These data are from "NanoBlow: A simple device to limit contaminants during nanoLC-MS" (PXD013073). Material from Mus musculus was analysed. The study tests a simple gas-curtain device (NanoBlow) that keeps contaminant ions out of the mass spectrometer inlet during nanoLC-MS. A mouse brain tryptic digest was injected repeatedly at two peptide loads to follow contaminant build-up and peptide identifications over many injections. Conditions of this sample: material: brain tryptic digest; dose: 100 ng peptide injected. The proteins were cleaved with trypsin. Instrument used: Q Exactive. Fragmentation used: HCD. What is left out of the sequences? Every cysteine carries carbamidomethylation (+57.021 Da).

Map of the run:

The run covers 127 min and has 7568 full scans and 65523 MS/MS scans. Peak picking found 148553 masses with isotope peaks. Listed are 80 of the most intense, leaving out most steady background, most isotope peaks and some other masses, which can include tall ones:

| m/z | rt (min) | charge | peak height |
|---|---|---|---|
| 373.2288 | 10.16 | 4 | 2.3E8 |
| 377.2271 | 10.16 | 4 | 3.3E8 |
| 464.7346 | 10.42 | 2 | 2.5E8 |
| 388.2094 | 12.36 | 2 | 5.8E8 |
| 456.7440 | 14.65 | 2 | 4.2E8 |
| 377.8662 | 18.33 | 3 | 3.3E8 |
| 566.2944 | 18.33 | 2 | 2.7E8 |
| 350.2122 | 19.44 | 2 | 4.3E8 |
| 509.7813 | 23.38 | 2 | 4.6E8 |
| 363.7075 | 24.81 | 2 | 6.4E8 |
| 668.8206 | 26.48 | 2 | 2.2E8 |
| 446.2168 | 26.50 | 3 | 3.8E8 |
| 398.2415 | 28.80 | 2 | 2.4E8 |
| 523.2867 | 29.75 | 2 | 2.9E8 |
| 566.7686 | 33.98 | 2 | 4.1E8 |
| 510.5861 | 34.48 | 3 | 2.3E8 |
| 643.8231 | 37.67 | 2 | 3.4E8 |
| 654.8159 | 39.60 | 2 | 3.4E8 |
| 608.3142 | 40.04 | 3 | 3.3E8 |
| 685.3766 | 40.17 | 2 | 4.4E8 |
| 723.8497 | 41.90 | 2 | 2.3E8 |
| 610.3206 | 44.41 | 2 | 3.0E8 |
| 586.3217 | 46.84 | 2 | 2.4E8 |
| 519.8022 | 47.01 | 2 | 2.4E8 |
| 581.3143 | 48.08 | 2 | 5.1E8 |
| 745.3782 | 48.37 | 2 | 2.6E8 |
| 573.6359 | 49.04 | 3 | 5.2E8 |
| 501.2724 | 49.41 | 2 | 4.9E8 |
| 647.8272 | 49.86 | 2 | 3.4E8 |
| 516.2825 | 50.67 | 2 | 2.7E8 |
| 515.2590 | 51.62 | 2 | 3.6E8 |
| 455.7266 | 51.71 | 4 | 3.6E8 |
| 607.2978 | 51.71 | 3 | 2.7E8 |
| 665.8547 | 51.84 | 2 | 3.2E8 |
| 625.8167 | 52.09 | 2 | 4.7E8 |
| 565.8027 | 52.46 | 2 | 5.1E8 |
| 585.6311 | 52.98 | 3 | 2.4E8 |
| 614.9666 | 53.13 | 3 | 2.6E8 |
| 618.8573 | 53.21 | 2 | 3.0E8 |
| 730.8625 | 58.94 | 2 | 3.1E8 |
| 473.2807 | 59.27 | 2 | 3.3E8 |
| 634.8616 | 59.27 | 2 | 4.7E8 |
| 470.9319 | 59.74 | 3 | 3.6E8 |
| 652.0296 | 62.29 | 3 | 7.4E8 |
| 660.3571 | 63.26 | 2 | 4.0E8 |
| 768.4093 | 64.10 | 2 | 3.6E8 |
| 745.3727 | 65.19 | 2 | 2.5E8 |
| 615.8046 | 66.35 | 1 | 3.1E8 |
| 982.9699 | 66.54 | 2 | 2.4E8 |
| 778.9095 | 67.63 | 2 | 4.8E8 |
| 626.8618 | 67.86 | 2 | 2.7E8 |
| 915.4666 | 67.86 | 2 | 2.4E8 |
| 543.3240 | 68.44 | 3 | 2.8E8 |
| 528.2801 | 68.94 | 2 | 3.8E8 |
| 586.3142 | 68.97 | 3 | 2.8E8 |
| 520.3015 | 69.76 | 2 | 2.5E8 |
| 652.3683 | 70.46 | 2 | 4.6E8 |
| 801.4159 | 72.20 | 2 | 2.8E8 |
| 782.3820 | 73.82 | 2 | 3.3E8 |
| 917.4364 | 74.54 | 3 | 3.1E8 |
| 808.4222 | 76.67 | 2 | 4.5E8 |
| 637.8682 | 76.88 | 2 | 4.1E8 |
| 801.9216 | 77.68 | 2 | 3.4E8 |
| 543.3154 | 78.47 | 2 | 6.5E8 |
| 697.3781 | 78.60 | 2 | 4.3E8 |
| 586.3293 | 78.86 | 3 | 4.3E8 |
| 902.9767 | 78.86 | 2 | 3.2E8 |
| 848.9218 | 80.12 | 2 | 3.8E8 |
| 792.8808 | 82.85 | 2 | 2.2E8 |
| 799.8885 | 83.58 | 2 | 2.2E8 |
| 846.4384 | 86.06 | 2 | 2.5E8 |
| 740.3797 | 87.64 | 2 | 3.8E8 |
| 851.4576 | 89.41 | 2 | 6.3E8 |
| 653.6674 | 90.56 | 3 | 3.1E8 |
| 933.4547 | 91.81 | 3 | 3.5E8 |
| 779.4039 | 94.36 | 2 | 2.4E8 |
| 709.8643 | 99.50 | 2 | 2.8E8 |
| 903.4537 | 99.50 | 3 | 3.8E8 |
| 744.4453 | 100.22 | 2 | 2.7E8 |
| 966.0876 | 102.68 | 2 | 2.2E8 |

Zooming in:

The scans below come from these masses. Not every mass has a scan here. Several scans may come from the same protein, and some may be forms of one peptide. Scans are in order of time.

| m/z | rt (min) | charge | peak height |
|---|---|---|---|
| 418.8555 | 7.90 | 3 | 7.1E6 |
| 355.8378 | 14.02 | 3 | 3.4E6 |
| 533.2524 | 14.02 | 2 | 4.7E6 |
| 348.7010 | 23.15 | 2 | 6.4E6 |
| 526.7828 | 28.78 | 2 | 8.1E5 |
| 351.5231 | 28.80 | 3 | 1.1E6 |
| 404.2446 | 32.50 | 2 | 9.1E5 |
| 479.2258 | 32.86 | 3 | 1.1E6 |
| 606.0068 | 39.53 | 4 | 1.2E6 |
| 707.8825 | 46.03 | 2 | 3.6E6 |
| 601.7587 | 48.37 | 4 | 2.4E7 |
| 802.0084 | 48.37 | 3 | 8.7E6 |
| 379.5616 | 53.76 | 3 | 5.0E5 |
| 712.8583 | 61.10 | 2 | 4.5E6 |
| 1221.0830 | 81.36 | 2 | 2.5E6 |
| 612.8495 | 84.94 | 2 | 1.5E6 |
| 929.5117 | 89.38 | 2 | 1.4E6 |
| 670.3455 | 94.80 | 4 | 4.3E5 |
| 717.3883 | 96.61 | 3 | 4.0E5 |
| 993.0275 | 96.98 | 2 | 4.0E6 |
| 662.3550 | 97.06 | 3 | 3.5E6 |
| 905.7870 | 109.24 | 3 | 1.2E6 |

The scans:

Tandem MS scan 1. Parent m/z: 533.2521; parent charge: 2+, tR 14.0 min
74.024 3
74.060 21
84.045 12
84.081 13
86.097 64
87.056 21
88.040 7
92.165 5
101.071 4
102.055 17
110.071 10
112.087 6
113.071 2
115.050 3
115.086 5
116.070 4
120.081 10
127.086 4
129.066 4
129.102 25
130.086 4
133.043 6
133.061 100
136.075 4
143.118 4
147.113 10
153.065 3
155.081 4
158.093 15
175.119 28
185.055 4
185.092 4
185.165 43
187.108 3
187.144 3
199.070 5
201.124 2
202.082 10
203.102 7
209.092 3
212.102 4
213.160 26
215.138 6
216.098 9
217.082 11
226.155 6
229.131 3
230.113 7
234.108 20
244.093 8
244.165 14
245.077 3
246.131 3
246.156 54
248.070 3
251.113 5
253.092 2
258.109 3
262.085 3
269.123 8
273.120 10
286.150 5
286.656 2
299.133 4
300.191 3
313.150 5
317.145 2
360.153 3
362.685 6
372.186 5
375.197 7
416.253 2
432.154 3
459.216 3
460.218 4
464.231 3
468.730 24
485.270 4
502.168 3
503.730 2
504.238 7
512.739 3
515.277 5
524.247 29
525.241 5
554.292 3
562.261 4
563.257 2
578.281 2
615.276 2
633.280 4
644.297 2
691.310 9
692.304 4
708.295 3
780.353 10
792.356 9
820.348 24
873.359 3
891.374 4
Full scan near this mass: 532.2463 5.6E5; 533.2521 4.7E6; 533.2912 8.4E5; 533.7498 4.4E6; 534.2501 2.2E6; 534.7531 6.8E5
Fragment matches:
- 84.045: E-H2O immonium
- 102.055: a1
- 112.087: R-NH3 immonium
- 120.081: F immonium
- 158.093: y1-NH3
- 175.119: y1
- 229.131: y2-NH3
- 246.156: y2
- 269.123: b2-NH3
- 273.120: b4-NH3²⁺
- 286.150: b2
- 317.145: y5²⁺
- 375.197: y3
- 460.218: y7-NH3²⁺
- 468.730: y7²⁺
- 504.238: y4
- 524.247: parent-H2O²⁺
- 562.261: b4
- 615.276: y5-H2O
- 633.280: y5
- 691.310: b5
- 780.353: y6
- 792.356: a6
- 820.348: b6
- 873.359: b7-H2O
- 891.374: b7
Candidate sequences:
- ERFEEEAR (near certain, 99%)

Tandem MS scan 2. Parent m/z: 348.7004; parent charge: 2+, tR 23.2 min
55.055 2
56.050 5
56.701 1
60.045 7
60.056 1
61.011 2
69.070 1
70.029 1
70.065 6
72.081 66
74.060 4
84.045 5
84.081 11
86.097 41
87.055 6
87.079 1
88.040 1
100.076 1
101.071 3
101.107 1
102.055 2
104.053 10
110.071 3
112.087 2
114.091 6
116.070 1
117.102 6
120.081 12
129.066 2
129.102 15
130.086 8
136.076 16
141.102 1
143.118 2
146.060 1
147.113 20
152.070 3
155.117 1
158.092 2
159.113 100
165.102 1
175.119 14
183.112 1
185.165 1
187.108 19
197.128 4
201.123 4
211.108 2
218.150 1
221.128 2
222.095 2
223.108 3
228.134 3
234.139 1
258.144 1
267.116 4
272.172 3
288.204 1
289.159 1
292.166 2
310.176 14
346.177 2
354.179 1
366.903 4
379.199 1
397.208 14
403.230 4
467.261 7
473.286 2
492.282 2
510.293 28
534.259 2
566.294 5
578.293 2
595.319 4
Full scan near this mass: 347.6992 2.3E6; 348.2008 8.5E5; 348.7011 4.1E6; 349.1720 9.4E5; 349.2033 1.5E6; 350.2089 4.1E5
Fragment matches: no assignments
Candidate sequences: no peptide assigned

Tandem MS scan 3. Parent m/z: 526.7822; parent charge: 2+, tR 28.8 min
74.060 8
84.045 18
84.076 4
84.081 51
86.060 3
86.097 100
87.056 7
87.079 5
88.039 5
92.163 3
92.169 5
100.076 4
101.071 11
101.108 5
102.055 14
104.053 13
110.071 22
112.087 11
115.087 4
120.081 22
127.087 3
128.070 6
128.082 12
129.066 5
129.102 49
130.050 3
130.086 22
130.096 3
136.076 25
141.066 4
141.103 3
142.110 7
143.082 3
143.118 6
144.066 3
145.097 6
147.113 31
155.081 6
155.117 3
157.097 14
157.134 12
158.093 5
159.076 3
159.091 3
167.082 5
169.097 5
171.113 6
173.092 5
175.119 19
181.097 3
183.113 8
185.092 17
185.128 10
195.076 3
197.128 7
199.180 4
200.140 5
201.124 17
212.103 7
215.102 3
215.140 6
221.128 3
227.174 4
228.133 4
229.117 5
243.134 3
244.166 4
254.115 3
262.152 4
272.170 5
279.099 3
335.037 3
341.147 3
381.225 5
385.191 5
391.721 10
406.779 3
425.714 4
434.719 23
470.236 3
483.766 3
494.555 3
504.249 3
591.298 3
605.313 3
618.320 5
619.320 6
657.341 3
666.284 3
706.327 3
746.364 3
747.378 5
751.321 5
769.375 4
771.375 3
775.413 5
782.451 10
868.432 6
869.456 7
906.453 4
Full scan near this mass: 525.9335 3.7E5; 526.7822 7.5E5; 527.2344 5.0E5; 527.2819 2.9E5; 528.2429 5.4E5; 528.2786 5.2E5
Fragment matches:
- 84.045: E-H2O immonium
- 84.081: K-NH3 immonium
- 86.097: L/I immonium
- 87.056: N immonium
- 101.108: K immonium
- 102.055: E immonium
- 110.071: H immonium
- 120.081: F immonium
- 129.102: y1-H2O
- 130.086: y1-NH3
- 147.113: y1
- 157.134: a2
- 185.128: b2
- 341.147: internal PNE
- 381.225: y3
- 425.714: y7-H2O²⁺
- 434.719: y7²⁺
- 470.236: y8²⁺
- 657.341: y5
- 771.375: y6
- 868.432: y7
- 906.453: b8
Candidate sequences:
- LAPNEFPHK (near certain, 99%)

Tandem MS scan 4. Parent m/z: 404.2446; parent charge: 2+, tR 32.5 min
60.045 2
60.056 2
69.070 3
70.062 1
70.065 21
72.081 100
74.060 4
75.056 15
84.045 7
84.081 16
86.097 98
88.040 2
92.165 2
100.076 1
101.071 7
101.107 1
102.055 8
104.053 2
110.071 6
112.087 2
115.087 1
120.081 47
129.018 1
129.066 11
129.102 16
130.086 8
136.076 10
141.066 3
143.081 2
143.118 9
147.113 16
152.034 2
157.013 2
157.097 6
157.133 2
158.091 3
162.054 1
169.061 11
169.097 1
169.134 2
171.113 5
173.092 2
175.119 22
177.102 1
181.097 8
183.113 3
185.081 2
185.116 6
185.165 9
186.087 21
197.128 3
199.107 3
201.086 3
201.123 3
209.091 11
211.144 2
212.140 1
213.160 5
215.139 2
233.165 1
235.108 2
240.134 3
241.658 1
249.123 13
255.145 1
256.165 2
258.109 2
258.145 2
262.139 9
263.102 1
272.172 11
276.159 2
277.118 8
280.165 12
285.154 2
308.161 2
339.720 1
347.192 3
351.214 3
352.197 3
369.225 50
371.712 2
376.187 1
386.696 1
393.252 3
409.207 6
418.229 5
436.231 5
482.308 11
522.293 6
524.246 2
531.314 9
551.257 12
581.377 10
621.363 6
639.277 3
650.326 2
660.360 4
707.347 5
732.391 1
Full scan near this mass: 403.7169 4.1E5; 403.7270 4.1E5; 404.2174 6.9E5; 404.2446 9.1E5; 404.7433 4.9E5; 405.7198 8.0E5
Fragment matches:
- 70.065: P immonium
- 72.081: V immonium
- 84.045: E-H2O immonium
- 86.097: L/I immonium
- 102.055: a1
- 112.087: R-NH3 immonium
- 158.091: y1-NH3
- 169.134: internal PV-CO
- 175.119: y1
- 185.165: internal VL-CO
- 197.128: internal PV
- 199.107: a2
- 209.091: b2-H2O
- 211.144: internal LP
- 213.160: internal VL
- 241.658: y4²⁺
- 255.145: y2-NH3
- 272.172: y2
- 308.161: b3-H2O
- 339.720: y6²⁺
- 351.214: y3-H2O
- 352.197: y3-NH3
- 369.225: y3
- 482.308: y4
- 581.377: y5
Candidate sequences:
- EPVLPPR (near certain, 99%)
Further peaks fit a co-eluting peptide: GQVLFDK, 2+, precursor 403.73. Ions: y1 147.113, b2 186.087, y2 262.139, b3 285.154, y3 409.207, y4 522.293, y5 621.363

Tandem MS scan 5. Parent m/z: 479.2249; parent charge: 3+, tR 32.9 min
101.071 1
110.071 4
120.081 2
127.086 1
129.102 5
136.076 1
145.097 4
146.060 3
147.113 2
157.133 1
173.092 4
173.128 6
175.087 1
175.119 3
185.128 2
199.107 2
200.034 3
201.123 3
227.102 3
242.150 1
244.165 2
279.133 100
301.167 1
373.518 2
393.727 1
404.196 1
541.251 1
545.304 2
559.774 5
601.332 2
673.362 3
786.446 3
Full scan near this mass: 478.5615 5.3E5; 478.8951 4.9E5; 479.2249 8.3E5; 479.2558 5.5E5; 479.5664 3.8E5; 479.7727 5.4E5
Fragment matches: no assignments
Candidate sequences: no reliable match

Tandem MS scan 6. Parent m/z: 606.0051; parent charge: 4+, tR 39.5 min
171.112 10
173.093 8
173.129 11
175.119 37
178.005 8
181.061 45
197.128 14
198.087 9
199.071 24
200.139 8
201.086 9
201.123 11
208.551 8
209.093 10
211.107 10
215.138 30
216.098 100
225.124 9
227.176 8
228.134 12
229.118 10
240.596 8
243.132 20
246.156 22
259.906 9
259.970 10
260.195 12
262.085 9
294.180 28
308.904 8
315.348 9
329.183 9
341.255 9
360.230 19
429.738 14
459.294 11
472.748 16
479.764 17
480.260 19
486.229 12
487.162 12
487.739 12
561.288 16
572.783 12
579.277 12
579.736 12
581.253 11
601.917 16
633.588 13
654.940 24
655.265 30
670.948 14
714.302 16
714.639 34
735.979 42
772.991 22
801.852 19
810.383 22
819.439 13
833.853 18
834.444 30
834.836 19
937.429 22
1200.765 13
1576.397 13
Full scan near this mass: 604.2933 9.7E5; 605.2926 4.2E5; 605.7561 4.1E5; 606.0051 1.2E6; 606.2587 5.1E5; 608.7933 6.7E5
Fragment matches:
- 198.087: b2-H2O
- 199.071: b2-NH3
- 216.098: b2
- 294.180: y2
- 329.183: b3
- 480.260: y3
- 601.917: y14³⁺
- 655.265: y15³⁺
- 735.979: y17³⁺
- 833.853: y13²⁺
- 937.429: y7
Candidate sequences:
- SQLECHSDQN(deam)M(ox)HQAEEWFK (toss-up, 45%)
- SQLECHSDQ(deam)NM(ox)HQAEEWFK (long shot, 20%)
- SQLECHSDQNM(ox)HQAEEWFK isolated at M+1 (long shot, 15%)
- something else (long shot, 20%)

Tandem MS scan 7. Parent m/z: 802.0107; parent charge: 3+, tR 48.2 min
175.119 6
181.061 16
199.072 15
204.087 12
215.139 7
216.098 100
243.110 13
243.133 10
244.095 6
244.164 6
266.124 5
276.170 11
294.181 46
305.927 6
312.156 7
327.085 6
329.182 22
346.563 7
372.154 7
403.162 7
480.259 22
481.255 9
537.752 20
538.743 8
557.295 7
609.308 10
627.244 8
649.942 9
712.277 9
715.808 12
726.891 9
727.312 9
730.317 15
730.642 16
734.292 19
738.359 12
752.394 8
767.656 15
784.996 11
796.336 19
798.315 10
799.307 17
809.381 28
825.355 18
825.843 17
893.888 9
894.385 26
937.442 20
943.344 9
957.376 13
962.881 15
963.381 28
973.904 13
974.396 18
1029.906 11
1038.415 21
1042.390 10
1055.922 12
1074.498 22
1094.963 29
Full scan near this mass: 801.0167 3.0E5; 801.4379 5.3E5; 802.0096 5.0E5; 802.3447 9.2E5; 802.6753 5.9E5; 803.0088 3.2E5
Fragment matches:
- 199.072: b2-NH3
- 215.139: internal LE-CO
- 216.098: b2
- 243.110: internal QN
- 243.133: internal LE
- 244.095: internal DQ
- 266.124: internal HQ
- 276.170: y2-H2O
- 294.181: y2
- 312.156: b3-NH3
- 329.182: b3
- 403.162: internal LEC
- 480.259: y3
- 537.752: y8²⁺
- 609.308: y4
- 715.808: y11-NH3²⁺
- 734.292: b12²⁺
- 796.336: parent-NH3³⁺
- 798.315: b13²⁺
- 809.381: y6
- 825.355: y13²⁺
- 893.888: y14²⁺
- 937.442: y7
- 957.376: b8
- 962.881: b16²⁺
- 963.381: b16²⁺+i
- 973.904: y15²⁺
- 1029.906: y16-NH3²⁺
- 1038.415: y16²⁺
- 1055.922: b17²⁺
- 1074.498: y8
- 1094.963: y17²⁺
Candidate sequences:
- SQLECHSDQNMHQAEEWFK (near certain, 99%)

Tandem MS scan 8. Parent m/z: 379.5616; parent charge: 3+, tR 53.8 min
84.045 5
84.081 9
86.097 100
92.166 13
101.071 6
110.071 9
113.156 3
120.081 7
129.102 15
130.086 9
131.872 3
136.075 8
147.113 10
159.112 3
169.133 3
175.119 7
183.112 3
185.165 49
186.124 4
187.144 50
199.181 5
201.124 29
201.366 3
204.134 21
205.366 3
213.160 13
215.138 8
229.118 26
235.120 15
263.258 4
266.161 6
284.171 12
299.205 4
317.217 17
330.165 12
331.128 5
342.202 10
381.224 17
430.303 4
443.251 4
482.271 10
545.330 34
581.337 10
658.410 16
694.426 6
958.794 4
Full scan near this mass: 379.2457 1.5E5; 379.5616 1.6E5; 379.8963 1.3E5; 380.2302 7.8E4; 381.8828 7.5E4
Fragment matches:
- 84.081: K-NH3 immonium
- 86.097: L/I immonium
- 110.071: H immonium
- 129.102: y1-H2O
- 130.086: y1-NH3
- 147.113: y1
- 183.112: internal VT-H2O
- 185.165: internal LV-CO
- 187.144: a2
- 201.124: internal VT
- 213.160: internal LV
- 215.138: b2
- 229.118: internal LD
- 235.120: internal PH
- 266.161: y2-H2O
- 284.171: y2
- 330.165: b3
- 342.202: internal LDL
- 381.224: y3
- 443.251: b4
- 482.271: y4
- 581.337: y5
- 694.426: y6
Candidate sequences:
- TLDLLVTPHK (near certain, 99%)

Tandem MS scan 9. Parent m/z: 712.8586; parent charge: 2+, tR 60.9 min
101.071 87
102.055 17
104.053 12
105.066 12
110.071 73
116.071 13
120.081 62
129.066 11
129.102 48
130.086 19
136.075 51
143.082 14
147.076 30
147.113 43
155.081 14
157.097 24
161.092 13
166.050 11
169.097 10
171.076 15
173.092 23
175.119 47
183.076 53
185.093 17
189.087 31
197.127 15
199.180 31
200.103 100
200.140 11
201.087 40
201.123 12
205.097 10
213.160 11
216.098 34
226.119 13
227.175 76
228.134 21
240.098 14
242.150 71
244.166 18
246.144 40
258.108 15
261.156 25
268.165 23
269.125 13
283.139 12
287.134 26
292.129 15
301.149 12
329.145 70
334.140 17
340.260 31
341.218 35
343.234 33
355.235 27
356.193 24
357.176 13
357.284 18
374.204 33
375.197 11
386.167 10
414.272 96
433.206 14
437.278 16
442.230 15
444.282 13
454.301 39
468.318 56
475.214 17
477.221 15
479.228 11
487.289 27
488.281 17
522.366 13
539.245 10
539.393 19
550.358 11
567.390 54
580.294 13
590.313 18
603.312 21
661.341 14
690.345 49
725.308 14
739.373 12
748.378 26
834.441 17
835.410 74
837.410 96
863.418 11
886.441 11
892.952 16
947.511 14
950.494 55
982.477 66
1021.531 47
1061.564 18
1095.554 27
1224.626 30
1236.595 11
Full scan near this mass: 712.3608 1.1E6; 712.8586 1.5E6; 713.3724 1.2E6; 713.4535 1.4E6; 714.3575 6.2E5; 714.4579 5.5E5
Fragment matches:
- 101.071: Q immonium
- 102.055: E immonium
- 120.081: F immonium
- 161.092: a2
- 171.076: b2-H2O
- 175.119: y1
- 189.087: b2
- 258.108: b3-H2O
- 287.134: y2-NH3
- 375.197: y3
- 386.167: b4-H2O
- 475.214: b5
- 488.281: y4
- 603.312: y5
- 690.345: y6
- 837.410: y7
- 950.494: y8
- 1021.531: y9
Candidate sequences:
- STSQALFSDLAER (near certain, 99%)

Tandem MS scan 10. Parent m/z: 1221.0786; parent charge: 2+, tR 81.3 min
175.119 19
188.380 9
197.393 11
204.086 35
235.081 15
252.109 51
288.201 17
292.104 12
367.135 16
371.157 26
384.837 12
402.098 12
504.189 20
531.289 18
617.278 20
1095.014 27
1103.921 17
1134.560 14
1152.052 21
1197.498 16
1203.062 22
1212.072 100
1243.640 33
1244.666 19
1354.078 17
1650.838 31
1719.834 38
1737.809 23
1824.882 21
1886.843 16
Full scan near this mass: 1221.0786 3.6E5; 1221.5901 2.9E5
Fragment matches:
- 175.119: y1
- 235.081: b2-NH3
- 252.109: b2
- 288.201: y2
- 367.135: internal NHD
- 371.157: b3-H2O
- 504.189: b4
- 531.289: y4
- 617.278: b5
- 1095.014: y18²⁺
- 1152.052: y19²⁺
- 1197.498: b10
- 1212.072: parent-NH3²⁺
- 1243.640: y10
- 1719.834: y14-NH3
Candidate sequences:
- HNHDLSSYQDTIQQLENELR isolated at M+1 (long shot, 30%)
- HNHDLSSYQDTIQ(deam)QLENELR (long shot, 30%)
- HNHDLSSYQDTIQQ(deam)LENELR (long shot, 25%)
- something else (long shot, 15%)

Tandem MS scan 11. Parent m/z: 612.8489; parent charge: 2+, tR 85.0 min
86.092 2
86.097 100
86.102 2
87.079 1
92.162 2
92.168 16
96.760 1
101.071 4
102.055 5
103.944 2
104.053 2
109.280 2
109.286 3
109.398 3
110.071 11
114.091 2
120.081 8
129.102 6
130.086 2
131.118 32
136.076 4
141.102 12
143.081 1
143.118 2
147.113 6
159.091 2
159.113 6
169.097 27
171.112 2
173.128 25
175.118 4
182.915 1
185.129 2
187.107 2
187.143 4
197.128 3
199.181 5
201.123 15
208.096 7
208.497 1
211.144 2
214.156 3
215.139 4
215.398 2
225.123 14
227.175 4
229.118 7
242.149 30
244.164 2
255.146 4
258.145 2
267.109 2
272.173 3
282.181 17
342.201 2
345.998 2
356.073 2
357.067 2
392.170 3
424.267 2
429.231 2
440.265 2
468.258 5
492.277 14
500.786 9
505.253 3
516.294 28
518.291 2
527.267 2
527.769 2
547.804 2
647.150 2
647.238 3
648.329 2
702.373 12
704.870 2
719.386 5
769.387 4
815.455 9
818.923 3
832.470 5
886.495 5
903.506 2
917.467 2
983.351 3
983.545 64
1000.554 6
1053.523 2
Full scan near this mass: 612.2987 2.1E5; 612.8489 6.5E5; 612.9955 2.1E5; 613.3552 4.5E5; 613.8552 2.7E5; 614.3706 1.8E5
Fragment matches:
- 86.097: L/I immonium
- 101.071: Q immonium
- 120.081: F immonium
- 141.102: internal PA-CO
- 159.091: W immonium
- 169.097: internal PA
- 175.118: y1
- 185.129: internal AL
- 214.156: a2
- 225.123: b2-NH3
- 242.149: b2
- 255.146: y2-NH3
- 272.173: y2
- 282.181: internal PAL
- 468.258: internal PALW
- 492.277: y8²⁺
- 516.294: y4
- 702.373: y5
- 815.455: y6
- 886.495: y7
- 983.545: y8
Candidate sequences:
- LQPALWPFPR (near certain, 99%)

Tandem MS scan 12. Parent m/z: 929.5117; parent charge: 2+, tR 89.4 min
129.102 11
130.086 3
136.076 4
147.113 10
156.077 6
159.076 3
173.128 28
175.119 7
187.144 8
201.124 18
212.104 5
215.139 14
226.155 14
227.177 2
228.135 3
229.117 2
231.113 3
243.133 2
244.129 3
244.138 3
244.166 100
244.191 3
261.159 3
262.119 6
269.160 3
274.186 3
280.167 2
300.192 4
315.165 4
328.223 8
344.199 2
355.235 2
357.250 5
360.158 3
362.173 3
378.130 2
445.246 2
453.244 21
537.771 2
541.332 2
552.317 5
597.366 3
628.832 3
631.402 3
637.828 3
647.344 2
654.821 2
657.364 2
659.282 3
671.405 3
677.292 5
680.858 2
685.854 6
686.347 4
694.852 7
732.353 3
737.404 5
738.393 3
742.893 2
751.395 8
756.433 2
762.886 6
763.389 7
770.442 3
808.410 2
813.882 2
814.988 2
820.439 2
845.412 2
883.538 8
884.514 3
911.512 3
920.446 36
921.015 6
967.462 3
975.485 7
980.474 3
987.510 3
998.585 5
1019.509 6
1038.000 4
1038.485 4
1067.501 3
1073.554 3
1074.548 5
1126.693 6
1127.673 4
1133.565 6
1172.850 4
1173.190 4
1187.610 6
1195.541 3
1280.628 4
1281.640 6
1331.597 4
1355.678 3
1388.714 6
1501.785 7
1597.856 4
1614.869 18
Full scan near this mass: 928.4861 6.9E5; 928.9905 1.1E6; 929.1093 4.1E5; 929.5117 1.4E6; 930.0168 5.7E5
Fragment matches:
- 129.102: y1-H2O
- 130.086: y1-NH3
- 147.113: y1
- 173.128: a2
- 201.124: b2
- 226.155: y2-H2O
- 244.166: y2
- 300.192: b3
- 315.165: internal EGK
- 357.250: y3
- 671.405: y6
- 751.395: b13²⁺
- 820.439: y14-H2O²⁺
- 1073.554: y9
- 1187.610: b10
- 1501.785: b13
- 1614.869: b14
Candidate sequences:
- LSVVKEELCEEGKLPK (very likely, 90%)

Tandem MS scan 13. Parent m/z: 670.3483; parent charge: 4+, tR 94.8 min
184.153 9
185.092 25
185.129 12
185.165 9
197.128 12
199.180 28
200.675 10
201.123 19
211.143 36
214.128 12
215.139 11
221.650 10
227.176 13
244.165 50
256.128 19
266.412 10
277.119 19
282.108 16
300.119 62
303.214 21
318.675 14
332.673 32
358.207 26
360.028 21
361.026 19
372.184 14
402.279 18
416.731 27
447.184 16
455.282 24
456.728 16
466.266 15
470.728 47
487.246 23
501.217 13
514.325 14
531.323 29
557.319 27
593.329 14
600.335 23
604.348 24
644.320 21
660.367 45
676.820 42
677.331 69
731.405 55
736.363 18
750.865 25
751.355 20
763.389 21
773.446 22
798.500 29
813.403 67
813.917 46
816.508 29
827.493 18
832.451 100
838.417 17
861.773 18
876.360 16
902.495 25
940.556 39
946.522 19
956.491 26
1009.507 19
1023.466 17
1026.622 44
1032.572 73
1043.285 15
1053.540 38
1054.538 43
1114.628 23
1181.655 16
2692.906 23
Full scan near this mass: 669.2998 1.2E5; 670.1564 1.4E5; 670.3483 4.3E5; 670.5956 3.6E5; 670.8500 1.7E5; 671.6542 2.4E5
Fragment matches:
- 185.092: b2
- 256.128: b3
- 282.108: internal PSD-H2O
- 300.119: internal PSD
- 303.214: y2
- 332.673: b7²⁺
- 402.279: y3
- 416.731: y7²⁺
- 447.184: internal PSDF
- 470.728: b9²⁺
- 531.323: y4
- 660.367: y5
- 676.820: b13²⁺
- 731.405: y6
- 813.403: y14²⁺
- 832.451: y7
- 1032.572: y9
- 1053.540: b10
- 1054.538: b10+i
Candidate sequences:
- PSALASHFELPSDFFSLTAEEVKR (near certain, 99%)

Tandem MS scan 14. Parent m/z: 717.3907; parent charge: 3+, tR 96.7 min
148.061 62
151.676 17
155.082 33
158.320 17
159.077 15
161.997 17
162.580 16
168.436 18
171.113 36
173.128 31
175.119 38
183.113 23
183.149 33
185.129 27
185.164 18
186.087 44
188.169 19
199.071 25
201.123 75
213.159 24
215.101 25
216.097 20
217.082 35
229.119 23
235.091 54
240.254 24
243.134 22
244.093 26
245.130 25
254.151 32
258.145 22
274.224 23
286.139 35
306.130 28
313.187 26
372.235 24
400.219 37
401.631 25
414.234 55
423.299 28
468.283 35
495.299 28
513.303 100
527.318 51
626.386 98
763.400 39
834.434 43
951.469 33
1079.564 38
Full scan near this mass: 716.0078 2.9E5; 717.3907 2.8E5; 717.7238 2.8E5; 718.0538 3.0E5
Fragment matches:
- 148.061: y1
- 173.128: a2
- 183.113: b2-H2O
- 201.123: b2
- 217.082: y2-H2O
- 235.091: y2
- 258.145: b3
- 306.130: y3
- 313.187: internal GAAL
- 400.219: b5
- 513.303: b6
- 626.386: b7
Candidate sequences:
- VTGAALIPPPGETALASLGQASE (very likely, 90%)

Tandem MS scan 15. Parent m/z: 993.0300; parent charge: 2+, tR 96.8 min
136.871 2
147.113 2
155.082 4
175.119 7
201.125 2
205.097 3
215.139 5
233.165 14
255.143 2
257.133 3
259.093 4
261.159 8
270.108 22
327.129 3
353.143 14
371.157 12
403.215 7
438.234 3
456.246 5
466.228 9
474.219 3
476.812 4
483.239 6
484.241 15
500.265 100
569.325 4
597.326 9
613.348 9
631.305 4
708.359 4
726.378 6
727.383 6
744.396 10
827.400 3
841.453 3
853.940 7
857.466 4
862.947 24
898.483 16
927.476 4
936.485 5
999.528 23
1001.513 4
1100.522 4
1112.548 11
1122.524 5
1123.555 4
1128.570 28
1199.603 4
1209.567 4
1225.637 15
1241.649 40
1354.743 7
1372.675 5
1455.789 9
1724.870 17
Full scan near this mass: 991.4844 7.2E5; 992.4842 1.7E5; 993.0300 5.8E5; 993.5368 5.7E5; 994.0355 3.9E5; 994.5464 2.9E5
Fragment matches:
- 155.082: internal PG
- 175.119: y1
- 215.139: internal TI
- 233.165: a2
- 261.159: b2
- 270.108: internal PGD
- 371.157: internal PGDT
- 403.215: y3
- 483.239: y4-NH3
- 484.241: internal PGDTI
- 500.265: y4
- 597.326: internal PGDTIL
- 613.348: y5
- 631.305: b6
- 726.378: b7-H2O
- 744.396: b7
- 841.453: y7
- 853.940: y16-H2O²⁺
- 857.466: b8
- 862.947: y16²⁺
- 898.483: y8
- 927.476: y17-H2O²⁺
- 936.485: y17²⁺
- 999.528: y9
- 1128.570: y10
- 1241.649: y11
- 1354.743: y12
- 1372.675: b13
- 1455.789: y13
- 1724.870: y16
Candidate sequences:
- IFPGDTILETGEVIPPMR (near certain, 99%)

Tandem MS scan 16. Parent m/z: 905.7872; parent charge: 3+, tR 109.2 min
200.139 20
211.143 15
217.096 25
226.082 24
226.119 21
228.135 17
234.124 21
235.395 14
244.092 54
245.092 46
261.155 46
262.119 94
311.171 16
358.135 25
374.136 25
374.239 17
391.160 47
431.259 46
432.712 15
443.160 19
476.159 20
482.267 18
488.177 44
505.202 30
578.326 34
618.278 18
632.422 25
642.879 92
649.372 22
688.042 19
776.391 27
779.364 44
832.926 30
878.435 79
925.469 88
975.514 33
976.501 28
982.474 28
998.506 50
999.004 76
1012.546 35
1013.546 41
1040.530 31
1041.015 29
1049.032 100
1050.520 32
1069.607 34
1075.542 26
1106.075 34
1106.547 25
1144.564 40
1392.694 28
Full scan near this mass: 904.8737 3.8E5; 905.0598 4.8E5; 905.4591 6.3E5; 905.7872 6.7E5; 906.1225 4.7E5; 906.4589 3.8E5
Fragment matches:
- 200.139: internal NI-CO
- 226.082: internal NE-H2O
- 228.135: internal NI
- 234.124: a2
- 244.092: internal NE
- 245.092: b2-NH3
- 261.155: y2
- 262.119: b2
- 358.135: internal NEN
- 374.136: b3-NH3
- 374.239: y3
- 391.160: b3
- 431.259: y4
- 488.177: b4-NH3
- 505.202: b4
- 578.326: y5
- 618.278: b5
- 649.372: y6
- 776.391: y14²⁺
- 832.926: y15²⁺
- 925.469: y17²⁺
- 999.004: y18²⁺
- 1040.530: y19-H2O²⁺
- 1041.015: y19-NH3²⁺
- 1106.075: y20²⁺
Candidate sequences:
- FNENITFGQLGTFTHN(deam)MLAFGLNK (likely, 65%)
- FNENITFGQLGTFTHNMLAFGLNK isolated at M+1 (long shot, 15%)
- something else (long shot, 20%)
A deamidated peptide is hard to tell from a heavier isotope of the unmodified one.

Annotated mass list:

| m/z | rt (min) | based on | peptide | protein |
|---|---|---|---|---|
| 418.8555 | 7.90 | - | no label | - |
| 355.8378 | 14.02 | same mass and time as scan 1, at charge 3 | ERFEEEAR | Nefm |
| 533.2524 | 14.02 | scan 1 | ERFEEEAR | Nefm |
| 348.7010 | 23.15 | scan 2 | no label | - |
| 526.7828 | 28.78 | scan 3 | LAPNEFPHK | Snx27 |
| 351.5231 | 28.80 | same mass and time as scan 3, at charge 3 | LAPNEFPHK | Snx27 |
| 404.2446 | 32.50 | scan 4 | EPVLPPR | Ndufb6 |
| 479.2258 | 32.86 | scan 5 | no label | - |
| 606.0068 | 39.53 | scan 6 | SQLECHSDQN(deam)M(ox)HQAEEWFK (only a guess) | Nefm, if the peptide is right |
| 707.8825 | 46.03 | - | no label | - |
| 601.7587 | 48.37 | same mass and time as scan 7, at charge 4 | SQLECHSDQNMHQAEEWFK | Nefm |
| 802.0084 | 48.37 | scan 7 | SQLECHSDQNMHQAEEWFK | Nefm |
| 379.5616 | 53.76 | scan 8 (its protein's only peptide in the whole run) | TLDLLVTPHK | Cacna1a (rests on one peptide) |
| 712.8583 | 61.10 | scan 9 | STSQALFSDLAER | Micu3 |
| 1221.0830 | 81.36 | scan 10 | HNHDLSSYQDTIQQLENELR isolated at M+1 (modification uncertain) | Nefm |
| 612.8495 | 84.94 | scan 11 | LQPALWPFPR | Hexb |
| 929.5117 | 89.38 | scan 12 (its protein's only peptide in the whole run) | LSVVKEELCEEGKLPK | Slco6d1 (rests on one peptide) |
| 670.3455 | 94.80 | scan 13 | PSALASHFELPSDFFSLTAEEVKR | Ubxn6 |
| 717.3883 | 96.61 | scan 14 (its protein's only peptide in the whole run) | VTGAALIPPPGETALASLGQASE | Ndufaf3 (rests on one peptide) |
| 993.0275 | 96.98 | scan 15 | IFPGDTILETGEVIPPMR | Ndufb6 |
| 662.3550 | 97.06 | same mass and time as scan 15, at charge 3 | IFPGDTILETGEVIPPMR | Ndufb6 |
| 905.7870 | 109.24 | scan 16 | FNENITFGQLGTFTHN(deam)MLAFGLNK (uncertain) | Kiaa0513, if the peptide is right |

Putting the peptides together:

- Scans 1, 7 and 10: 3 peptides of Neurofilament medium polypeptide (Nefm, P08553). These scans cover residues 185-192, 273-291 and 350-369 of its 848 residues. Scan 6 may belong here too.
- Scans 4 and 15: 2 peptides of NADH dehydrogenase [ubiquinone] 1 beta subcomplex subunit 6 (Ndufb6, Q3UIU2). These scans cover residues 32-38 and 104-121 of its 128 residues.